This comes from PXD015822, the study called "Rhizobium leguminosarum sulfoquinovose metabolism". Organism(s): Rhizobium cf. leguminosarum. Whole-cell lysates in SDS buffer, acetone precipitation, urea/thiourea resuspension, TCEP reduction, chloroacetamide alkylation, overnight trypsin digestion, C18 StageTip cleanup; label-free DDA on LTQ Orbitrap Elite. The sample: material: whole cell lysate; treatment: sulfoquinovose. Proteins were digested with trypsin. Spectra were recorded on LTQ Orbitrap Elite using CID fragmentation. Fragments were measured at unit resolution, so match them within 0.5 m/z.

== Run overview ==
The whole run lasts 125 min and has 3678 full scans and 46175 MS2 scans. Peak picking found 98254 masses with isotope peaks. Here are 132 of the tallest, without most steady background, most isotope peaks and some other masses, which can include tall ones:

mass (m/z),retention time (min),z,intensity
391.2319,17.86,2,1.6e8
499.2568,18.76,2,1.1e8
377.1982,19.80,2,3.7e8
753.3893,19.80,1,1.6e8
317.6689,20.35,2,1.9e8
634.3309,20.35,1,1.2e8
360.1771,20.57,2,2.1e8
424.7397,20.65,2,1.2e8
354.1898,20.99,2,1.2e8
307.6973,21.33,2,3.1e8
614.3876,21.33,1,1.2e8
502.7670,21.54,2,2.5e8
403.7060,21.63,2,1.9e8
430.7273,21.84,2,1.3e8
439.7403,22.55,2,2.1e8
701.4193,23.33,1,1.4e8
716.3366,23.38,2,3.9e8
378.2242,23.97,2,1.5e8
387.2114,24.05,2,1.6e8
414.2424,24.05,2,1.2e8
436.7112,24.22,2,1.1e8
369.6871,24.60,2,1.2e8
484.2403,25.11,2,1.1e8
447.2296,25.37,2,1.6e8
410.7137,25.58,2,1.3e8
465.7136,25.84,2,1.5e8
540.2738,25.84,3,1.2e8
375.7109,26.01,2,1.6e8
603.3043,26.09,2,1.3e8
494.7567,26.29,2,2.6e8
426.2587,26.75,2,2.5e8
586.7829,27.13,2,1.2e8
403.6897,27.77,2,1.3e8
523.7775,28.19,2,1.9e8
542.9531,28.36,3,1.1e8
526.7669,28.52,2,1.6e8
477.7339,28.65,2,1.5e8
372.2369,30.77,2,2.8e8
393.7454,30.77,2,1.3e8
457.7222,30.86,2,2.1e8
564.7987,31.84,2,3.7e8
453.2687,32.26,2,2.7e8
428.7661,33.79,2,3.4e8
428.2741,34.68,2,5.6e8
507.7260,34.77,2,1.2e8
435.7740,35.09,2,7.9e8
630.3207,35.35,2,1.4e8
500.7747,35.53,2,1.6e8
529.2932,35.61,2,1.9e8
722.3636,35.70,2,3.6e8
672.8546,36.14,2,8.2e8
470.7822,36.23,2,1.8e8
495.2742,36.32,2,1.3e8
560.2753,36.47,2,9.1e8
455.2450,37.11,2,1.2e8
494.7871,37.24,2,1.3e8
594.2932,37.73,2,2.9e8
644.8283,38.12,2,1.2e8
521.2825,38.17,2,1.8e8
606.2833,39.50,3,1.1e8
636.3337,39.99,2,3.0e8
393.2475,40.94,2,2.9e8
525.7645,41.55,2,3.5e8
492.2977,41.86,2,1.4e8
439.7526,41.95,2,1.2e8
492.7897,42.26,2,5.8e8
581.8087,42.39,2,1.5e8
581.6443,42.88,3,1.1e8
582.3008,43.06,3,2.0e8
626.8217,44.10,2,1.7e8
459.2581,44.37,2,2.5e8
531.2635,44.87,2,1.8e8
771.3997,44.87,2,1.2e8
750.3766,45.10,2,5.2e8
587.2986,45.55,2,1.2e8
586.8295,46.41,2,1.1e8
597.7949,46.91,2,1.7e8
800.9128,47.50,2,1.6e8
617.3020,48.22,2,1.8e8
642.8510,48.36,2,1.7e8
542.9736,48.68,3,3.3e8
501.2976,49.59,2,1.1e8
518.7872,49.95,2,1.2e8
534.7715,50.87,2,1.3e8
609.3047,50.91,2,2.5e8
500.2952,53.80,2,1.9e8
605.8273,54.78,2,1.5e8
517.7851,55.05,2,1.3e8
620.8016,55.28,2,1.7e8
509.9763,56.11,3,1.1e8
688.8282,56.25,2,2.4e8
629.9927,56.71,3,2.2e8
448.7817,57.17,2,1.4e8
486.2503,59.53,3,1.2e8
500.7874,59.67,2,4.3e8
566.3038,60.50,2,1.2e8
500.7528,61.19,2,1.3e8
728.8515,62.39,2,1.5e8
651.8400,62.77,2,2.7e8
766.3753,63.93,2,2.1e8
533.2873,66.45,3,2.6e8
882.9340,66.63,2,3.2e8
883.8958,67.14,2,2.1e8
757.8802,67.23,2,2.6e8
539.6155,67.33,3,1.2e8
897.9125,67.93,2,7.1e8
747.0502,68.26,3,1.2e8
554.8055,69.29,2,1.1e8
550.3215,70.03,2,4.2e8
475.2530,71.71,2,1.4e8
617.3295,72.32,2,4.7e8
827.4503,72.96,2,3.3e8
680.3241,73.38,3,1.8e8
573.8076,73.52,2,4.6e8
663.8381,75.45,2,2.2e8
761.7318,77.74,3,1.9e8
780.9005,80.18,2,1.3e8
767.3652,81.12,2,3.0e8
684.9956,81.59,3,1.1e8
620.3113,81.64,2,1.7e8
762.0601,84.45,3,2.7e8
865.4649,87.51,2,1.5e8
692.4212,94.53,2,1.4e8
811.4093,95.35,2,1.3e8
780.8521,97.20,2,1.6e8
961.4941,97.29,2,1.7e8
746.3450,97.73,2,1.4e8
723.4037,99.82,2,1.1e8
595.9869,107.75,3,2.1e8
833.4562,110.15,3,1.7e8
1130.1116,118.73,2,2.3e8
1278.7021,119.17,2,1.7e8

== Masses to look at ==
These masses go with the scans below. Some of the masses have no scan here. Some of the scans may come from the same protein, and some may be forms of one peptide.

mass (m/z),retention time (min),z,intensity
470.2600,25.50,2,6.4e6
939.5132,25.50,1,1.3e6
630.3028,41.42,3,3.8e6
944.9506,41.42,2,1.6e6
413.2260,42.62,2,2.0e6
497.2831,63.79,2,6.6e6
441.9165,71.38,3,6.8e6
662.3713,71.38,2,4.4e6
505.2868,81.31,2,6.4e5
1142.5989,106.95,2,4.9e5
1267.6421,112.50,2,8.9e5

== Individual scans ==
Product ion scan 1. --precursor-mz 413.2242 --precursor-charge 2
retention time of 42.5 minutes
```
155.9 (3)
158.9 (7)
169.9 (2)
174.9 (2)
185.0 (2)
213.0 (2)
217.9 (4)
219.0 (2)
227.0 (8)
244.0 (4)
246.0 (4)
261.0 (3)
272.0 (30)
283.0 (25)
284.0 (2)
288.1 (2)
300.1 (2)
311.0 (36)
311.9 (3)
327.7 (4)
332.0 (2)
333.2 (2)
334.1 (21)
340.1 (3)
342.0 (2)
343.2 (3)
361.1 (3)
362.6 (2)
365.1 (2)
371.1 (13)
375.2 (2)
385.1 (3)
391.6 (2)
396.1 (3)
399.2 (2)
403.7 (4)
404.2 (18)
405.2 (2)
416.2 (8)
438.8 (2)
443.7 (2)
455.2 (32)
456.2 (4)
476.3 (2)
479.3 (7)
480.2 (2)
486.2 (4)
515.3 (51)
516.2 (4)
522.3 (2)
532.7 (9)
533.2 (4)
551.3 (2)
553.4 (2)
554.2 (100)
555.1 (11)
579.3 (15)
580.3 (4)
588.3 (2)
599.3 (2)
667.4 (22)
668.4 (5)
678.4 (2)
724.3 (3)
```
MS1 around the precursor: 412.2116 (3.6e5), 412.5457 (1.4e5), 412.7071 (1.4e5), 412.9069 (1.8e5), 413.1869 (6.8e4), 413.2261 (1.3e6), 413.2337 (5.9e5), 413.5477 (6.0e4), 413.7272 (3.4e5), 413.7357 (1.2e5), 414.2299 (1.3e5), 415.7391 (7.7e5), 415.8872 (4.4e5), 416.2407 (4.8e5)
Annotation: y1 155.9 | y2 227.0 | y3 340.1 | y4 455.2 | y5 554.2 | y6 667.4 | y6++ 334.1 | y7 724.3 | b2 158.9 | b3 272.0 | b4 371.1 | b5 486.2 | a3 244.0 | a4 343.2 | parent-H2O++ 404.2 | y4 iso1 456.2 | y5 iso1 555.1 | y6 iso1 668.4
Best match: TGIVDLAH [0.90]
Protein: Bifunctional purine biosynthesis protein PurH (purH, A0A7Y2R1R5, Rhizobium laguerreae)

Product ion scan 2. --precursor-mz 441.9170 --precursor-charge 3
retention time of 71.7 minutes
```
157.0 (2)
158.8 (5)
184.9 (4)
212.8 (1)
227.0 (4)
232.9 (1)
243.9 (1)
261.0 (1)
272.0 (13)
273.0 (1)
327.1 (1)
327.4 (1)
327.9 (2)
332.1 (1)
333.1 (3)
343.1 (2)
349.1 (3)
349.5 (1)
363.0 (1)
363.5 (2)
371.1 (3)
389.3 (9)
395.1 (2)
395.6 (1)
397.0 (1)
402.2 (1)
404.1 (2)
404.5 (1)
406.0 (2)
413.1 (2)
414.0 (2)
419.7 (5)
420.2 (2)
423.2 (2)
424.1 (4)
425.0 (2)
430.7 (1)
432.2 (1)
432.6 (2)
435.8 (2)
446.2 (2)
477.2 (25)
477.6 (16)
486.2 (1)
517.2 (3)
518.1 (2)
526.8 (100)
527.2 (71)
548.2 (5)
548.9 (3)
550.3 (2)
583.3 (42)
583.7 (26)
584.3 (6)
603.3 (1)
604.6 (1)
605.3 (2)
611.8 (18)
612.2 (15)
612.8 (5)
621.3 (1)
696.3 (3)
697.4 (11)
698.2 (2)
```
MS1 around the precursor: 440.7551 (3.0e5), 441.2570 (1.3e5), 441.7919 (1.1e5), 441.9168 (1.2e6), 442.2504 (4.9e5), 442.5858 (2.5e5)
Against scan 1, the neutral mass is about 498.30 Da heavier. Recurring here: that scan's b2, b3 and b4. Moved by the same mass, divided by the ion's charge: that scan's y6++ to 583.3 (y11++ here).
Annotation: y3 333.1 | y5 517.2 | y8++ 419.7 | y9++ 477.2 | y10++ 526.8 | y11++ 583.3 | y11+++ 389.3 | y12++ 611.8 | b2 158.8 | b3 272.0 | b4 371.1 | b8++ 404.1 | a4 343.1
Best match: TGIVDLAHALSAR [0.99]
Protein: Bifunctional purine biosynthesis protein PurH (purH, A0A7Y2R1R5, Rhizobium laguerreae)

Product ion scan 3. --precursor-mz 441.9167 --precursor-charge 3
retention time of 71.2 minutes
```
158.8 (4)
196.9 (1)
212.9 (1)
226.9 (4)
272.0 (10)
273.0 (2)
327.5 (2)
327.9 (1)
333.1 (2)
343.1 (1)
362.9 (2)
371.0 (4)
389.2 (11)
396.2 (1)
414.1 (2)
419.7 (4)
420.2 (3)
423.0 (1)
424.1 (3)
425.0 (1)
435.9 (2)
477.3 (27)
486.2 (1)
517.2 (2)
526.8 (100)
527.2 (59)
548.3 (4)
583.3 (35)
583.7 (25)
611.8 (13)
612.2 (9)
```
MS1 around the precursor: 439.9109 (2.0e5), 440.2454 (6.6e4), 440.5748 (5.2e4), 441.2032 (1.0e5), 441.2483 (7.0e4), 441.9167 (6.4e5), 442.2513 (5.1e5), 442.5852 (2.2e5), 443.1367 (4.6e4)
The same precursor as scan 2. The peaks in common include that scan's b3, b4, y8++, y9++, y10++, y11++, y11+++ and y12++.
Annotation: y6++ 327.5 | y8++ 419.7 | y9++ 477.3 | y10++ 526.8 | y11++ 583.3 | y11+++ 389.2 | y12++ 611.8 | b2 158.8 | b3 272.0 | b4 371.0
Best match: TGIVDLAHALSAR [0.99]
Protein: Bifunctional purine biosynthesis protein PurH (purH, A0A7Y2R1R5, Rhizobium laguerreae)

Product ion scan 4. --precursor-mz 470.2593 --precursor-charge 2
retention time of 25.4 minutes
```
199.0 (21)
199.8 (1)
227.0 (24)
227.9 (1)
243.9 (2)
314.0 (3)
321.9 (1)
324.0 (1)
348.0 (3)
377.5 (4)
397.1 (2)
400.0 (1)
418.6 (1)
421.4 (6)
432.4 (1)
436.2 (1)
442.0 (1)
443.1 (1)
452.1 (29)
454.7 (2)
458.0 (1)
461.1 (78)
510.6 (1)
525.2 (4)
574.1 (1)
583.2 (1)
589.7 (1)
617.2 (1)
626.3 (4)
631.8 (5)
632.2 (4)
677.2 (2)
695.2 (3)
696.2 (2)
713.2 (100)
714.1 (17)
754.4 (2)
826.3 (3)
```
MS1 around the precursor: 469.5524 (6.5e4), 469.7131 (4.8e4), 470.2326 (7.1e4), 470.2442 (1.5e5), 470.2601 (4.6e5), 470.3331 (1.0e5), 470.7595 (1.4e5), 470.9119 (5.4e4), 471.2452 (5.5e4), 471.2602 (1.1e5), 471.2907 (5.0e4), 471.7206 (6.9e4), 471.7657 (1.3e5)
Annotation: y5 525.2 | y6 626.3 | y7 713.2 | y8 826.3 | b2 227.0 | b3 314.0 | y7-H2O 695.2 | a2 199.0 | parent-H2O++ 461.1 | y7 iso1 714.1
Best match: LLSTGGTYK [0.95]
Protein: Bifunctional purine biosynthesis protein PurH (purH, A0A7Y2R1R5, Rhizobium laguerreae)

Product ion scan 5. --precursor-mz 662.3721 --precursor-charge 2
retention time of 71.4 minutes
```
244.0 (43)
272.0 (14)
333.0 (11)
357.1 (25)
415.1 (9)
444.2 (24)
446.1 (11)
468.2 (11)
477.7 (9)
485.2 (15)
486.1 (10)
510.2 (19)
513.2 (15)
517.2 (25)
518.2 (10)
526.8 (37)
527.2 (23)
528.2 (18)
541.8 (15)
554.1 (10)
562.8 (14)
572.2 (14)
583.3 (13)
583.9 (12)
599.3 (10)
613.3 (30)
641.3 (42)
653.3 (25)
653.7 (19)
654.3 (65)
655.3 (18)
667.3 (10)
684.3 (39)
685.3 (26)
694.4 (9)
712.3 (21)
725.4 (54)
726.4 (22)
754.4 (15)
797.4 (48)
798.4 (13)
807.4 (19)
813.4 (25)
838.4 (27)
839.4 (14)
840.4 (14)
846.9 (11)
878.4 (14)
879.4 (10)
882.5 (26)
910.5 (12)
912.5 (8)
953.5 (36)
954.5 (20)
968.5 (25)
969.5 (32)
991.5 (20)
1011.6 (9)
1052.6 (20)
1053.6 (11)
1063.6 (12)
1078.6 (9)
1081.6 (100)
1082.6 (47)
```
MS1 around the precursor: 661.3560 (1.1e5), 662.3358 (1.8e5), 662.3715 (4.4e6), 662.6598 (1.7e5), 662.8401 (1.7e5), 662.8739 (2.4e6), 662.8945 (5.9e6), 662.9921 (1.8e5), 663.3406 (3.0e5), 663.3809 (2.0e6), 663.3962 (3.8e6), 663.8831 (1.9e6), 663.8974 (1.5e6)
The same neutral mass as scan 2, at another charge and at about the same time. Shared peaks include scan 2's b3, y3, y5, y10++ and y11++.
Annotation: y3 333.0 | y4 446.1 | y5 517.2 | y6 654.3 | y7 725.4 | y8 838.4 | y9 953.5 | y10 1052.6 | y10++ 526.8 | y11++ 583.3 | b3 272.0 | b6 599.3 | b8 807.4 | b9 878.4 | b10 991.5 | b11 1078.6 | b5-H2O 468.2 | a3 244.0 | parent-H2O++ 653.3 | y5 iso1 518.2 | y6 iso1 655.3 | y7 iso1 726.4 | y8 iso1 839.4 | b9 iso1 879.4 | y9 iso1 954.5 | y10 iso1 1053.6
Best match: TGIVDLAHALSAR [0.99]
Protein: Bifunctional purine biosynthesis protein PurH (purH, A0A7Y2R1R5, Rhizobium laguerreae)

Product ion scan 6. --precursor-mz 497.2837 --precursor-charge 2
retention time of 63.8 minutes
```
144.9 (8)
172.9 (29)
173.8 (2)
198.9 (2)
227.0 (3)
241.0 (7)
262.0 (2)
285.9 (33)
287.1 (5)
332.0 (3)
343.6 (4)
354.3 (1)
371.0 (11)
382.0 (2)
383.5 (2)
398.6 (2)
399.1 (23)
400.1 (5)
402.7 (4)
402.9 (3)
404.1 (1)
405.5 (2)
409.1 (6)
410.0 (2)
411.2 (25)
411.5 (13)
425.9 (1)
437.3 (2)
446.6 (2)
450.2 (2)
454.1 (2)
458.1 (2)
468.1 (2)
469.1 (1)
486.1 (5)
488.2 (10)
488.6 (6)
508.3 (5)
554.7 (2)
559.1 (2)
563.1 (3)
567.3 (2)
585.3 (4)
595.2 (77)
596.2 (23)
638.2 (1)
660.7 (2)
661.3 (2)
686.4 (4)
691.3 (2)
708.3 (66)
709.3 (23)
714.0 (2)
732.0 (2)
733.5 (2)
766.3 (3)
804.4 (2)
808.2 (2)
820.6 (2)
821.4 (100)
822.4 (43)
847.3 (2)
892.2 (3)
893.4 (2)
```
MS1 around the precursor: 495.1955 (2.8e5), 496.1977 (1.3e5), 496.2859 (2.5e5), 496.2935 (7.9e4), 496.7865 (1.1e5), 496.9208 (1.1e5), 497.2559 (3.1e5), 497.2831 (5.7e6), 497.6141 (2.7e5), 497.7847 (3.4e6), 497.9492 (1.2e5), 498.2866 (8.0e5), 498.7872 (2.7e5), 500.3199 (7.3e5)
Annotation: y2 262.0 | y3 409.1 | y4 508.3 | y5 595.2 | y6 708.3 | y7 821.4 | y7++ 411.2 | b2 172.9 | b3 285.9 | b4 399.1 | b5 486.1 | b6 585.3 | b8 847.3 | y6-NH3 691.3 | y7-NH3 804.4 | a2 144.9 | a4 371.0 | parent-H2O++ 488.2 | b4 iso1 400.1 | y3 iso1 410.0 | y5 iso1 596.2 | y6 iso1 709.3 | y7 iso1 822.4
Best match: TALLSVFDK [0.50] or TALISVFDK [0.50]
These differ only by I and L, which have the same mass.
Protein: Bifunctional purine biosynthesis protein PurH (purH, A0A7Y2R1R5, Rhizobium laguerreae)

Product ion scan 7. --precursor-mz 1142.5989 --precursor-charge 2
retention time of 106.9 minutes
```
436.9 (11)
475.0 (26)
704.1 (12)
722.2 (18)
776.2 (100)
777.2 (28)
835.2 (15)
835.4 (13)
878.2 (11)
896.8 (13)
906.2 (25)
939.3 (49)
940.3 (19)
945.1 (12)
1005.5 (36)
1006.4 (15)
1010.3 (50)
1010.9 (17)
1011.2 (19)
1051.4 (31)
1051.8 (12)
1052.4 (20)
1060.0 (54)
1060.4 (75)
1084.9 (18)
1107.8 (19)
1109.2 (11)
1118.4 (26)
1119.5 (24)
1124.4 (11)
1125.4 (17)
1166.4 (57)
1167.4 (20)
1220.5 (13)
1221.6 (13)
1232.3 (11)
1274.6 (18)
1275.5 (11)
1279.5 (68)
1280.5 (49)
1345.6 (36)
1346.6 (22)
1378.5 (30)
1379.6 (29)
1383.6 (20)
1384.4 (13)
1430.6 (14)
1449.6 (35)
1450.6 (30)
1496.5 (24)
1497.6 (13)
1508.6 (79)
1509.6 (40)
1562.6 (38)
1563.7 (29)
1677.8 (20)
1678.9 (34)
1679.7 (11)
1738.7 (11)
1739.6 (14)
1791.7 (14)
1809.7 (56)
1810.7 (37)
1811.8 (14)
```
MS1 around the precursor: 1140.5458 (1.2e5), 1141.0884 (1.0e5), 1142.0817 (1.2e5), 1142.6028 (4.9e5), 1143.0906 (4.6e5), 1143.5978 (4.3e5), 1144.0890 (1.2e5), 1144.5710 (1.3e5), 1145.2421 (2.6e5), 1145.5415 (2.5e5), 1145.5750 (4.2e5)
Annotation: y6 776.2 | y7 939.3 | y8 1052.4 | y9 1166.4 | y10 1279.5 | y11 1378.5 | y12 1449.6 | y13 1562.6 | y14 1677.8 | b4 436.9 | b7 722.2 | b8 835.2 | b9 906.2 | b10 1005.5 | b11 1118.4 | b13 1345.6 | b14 1508.6 | b7-H2O 704.1 | a9 878.2 | y6 iso1 777.2 | y7 iso1 940.3 | b10 iso1 1006.4 | y9 iso1 1167.4 | y10 iso1 1280.5 | b13 iso1 1346.6 | y11 iso1 1379.6 | y12 iso1 1450.6 | b14 iso1 1509.6 | y13 iso1 1563.7
Best match: HGIEGIDLAVINLYPFEEVR [0.99]
Protein: Bifunctional purine biosynthesis protein PurH (purH, A0A7Y2R1R5, Rhizobium laguerreae)

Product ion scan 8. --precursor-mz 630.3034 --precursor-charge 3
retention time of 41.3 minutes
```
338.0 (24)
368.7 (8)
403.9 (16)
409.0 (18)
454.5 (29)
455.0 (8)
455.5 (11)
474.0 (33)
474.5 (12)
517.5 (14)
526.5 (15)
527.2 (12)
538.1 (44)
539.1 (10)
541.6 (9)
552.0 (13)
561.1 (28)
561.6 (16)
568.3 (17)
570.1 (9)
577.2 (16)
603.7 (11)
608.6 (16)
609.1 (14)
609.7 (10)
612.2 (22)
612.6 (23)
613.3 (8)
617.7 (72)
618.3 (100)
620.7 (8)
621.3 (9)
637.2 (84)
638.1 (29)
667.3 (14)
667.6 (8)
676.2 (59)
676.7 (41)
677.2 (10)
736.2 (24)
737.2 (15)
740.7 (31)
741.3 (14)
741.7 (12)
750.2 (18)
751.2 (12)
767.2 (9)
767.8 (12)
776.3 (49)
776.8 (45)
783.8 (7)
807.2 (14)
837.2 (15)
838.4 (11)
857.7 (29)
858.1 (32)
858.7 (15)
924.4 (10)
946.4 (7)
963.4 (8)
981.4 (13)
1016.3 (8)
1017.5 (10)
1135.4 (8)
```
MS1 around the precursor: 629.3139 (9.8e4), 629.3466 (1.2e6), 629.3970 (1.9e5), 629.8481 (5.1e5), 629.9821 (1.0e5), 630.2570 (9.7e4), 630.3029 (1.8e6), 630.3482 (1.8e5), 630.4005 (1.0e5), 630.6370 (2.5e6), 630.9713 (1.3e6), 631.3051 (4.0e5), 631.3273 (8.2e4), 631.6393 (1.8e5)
Annotation: y2 338.0 | y3 409.0 | y4 538.1 | y5 637.2 | y6 750.2 | y7 837.2 | y8 924.4 | y9 981.4 | y10++ 541.6 | y11++ 577.2 | y15++ 783.8 | b7 736.2 | b7++ 368.7 | b8 807.2 | b9++ 454.5 | b11++ 526.5 | b12++ 570.1 | b14++ 676.2 | b15++ 740.7 | b16++ 776.3 | b17++ 858.1 | y11-H2O 1135.4 | b10-H2O++ 474.0 | b12-H2O++ 561.1 | b14-H2O++ 667.3 | b16-H2O++ 767.2 | a6 609.1 | b13-H2O++ or y12-H2O++ 617.7 | y4 iso1 539.1 | y5 iso1 638.1 | b7 iso1 737.2
Best match: HANPC(+57.02)GVATGSSLVEAYR [0.99]
Protein: a variant or close relative of Bifunctional purine biosynthesis protein PurH (purH, A0A7Y2R1R5, Rhizobium laguerreae)

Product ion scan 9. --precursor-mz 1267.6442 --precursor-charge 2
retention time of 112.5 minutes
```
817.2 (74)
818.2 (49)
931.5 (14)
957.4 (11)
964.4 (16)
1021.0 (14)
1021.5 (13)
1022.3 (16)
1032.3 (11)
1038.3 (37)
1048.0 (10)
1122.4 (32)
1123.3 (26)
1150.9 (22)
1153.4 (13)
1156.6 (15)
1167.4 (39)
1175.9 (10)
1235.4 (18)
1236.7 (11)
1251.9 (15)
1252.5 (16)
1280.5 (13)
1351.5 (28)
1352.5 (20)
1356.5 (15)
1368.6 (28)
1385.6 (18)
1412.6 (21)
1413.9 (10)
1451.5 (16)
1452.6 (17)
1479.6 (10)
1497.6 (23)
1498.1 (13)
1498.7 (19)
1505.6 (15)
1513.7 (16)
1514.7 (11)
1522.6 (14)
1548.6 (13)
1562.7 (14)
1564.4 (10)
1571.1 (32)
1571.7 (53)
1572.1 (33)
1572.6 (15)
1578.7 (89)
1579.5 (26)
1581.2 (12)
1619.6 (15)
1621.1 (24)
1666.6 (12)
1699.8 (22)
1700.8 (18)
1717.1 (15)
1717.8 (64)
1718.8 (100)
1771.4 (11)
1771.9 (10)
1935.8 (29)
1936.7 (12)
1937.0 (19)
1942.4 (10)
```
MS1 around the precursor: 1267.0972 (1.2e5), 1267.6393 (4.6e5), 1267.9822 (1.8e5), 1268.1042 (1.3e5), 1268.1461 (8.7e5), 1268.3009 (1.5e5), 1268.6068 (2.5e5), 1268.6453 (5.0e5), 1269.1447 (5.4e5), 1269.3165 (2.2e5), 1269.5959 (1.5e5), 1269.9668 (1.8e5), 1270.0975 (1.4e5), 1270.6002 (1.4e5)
Annotation: y7 817.2 | y8 964.4 | y9 1021.5 | y10 1122.4 | y11 1235.4 | y13 1451.5 | b15 1412.6 | b16 1513.7 | b18 1717.8 | b18-H2O 1699.8 | y7 iso1 818.2 | y10 iso1 1123.3 | y13 iso1 1452.6 | b16 iso1 1514.7 | b18-H2O iso1 1700.8
Best match: TIAAAGLAVTDVSEITGFPEIMDGR [0.80] or AITAAGLAVTDVSEITGFPEIMDGR [0.05]
More than one sequence is compatible with the scan.

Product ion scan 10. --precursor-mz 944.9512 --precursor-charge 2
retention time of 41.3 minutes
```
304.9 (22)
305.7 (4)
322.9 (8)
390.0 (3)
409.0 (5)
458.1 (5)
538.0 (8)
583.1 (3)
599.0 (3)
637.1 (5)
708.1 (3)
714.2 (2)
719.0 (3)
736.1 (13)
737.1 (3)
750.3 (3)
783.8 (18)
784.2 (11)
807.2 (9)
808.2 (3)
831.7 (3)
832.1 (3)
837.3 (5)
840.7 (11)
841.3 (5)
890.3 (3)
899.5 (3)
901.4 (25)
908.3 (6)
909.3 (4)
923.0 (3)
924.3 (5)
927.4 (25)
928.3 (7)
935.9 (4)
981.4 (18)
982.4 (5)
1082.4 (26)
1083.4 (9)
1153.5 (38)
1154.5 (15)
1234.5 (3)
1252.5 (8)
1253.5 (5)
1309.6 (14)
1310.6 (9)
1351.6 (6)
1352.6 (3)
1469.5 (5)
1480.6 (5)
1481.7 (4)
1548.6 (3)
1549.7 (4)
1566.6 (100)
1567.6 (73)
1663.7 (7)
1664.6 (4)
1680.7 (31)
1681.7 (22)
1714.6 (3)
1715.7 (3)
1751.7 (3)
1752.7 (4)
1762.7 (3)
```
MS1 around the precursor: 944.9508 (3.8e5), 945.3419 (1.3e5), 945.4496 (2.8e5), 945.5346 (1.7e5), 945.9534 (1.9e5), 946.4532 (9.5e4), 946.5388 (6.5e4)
The same neutral mass as scan 8, in a different charge state and at about the same time. Recurring here: scan 8's b8, y3, y4, y6, y7, y8, y9 and y15++.
Annotation: y3 409.0 | y4 538.0 | y6 750.3 | y7 837.3 | y8 924.3 | y9 981.4 | y10 1082.4 | y11 1153.5 | y13 1309.6 | y14 1469.5 | y15 1566.6 | y15++ 783.8 | y16 1680.7 | y16++ 840.7 | y17 1751.7 | b7 736.1 | b8 807.2 | b9 908.3 | b14 1351.6 | b15 1480.6 | b17 1714.6 | y15-H2O 1548.6 | y15-NH3 1549.7 | y16-NH3 1663.7 | b3-H2O 304.9 | b7-NH3 719.0 | b9-H2O 890.3 | a7 708.1 | parent-H2O++ 935.9 | b7 iso1 737.1 | b8 iso1 808.2 | b9 iso1 909.3 | y9 iso1 982.4 | y10 iso1 1083.4 | y11 iso1 1154.5 | y13 iso1 1310.6 | b14 iso1 1352.6 | b15 iso1 1481.7 | y15 iso1 1567.6 | y16-NH3 iso1 1664.6 | y16 iso1 1681.7 | b17 iso1 1715.7 | y17 iso1 1752.7
Best match: HANPC(+57.02)GVATGSSLVEAYR [0.99]
Protein: a variant or close relative of Bifunctional purine biosynthesis protein PurH (purH, A0A7Y2R1R5, Rhizobium laguerreae)

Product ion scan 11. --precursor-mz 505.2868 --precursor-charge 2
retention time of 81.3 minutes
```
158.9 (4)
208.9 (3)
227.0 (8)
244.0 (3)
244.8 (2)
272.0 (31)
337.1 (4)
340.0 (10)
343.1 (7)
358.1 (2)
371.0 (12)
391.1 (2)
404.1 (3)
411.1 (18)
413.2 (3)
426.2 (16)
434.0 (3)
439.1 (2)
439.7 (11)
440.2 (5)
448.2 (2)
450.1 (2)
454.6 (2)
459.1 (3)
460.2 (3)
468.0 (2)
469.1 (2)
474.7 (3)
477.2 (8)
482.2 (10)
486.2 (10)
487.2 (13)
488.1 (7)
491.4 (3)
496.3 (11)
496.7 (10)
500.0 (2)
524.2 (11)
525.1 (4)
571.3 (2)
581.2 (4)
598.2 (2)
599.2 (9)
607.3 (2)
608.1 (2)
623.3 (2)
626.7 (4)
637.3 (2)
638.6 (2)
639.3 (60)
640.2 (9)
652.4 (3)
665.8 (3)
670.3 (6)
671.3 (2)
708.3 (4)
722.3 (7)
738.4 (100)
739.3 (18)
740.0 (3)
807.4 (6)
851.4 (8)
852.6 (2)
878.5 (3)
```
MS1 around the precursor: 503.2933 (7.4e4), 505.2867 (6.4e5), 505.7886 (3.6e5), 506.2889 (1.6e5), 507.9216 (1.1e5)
Compared with scan 1, this peptide measures about 184.13 Da heavier. Recurring here: scan 1's b2, b3, b4 and b5. Shifted by that mass: that scan's y1 to 340.0 (y3 here), y2 to 411.1 (y4 here), y3 to 524.2 (y5 here), y4 to 639.3 (y6 here), y5 to 738.4 (y7 here).
Annotation: y3 340.0 | y4 411.1 | y5 524.2 | y6 639.3 | y7 738.4 | y8 851.4 | y8++ 426.2 | b2 158.9 | b3 272.0 | b4 371.0 | b5 486.2 | b6 599.2 | b7 670.3 | b8 807.4 | b9 878.5 | b9++ 439.7 | b6-H2O 581.2 | b7-H2O 652.4 | a3 244.0 | a4 343.1 | parent-H2O++ 496.3 | y5 iso1 525.1 | y6 iso1 640.2 | b7 iso1 671.3 | y7 iso1 739.3
Best match: TGIVDLAHAL [0.99]
Protein: Bifunctional purine biosynthesis protein PurH (purH, A0A7Y2R1R5, Rhizobium laguerreae)

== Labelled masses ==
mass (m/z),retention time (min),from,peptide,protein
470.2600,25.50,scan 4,LLSTGGTYK,purH
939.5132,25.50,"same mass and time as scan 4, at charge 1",LLSTGGTYK,purH
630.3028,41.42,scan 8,HANPC(+57.02)GVATGSSLVEAYR,a variant or close relative of purH
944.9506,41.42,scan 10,HANPC(+57.02)GVATGSSLVEAYR,a variant or close relative of purH
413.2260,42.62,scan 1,TGIVDLAH,purH
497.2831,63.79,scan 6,TALLSVFDK (I or L uncertain),purH
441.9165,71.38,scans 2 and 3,TGIVDLAHALSAR,purH
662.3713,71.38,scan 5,TGIVDLAHALSAR,purH
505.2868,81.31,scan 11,TGIVDLAHAL,purH
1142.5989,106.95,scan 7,HGIEGIDLAVINLYPFEEVR,purH
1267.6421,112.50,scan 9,TIAAAGLAVTDVSEITGFPEIMDGR (uncertain),-

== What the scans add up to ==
- Scans 1, 2, 3, 4, 5, 6, 7, 8, 10 and 11: 7 peptides of Bifunctional purine biosynthesis protein PurH (purH, A0A7Y2R1R5, Rhizobium laguerreae) or of its close relatives.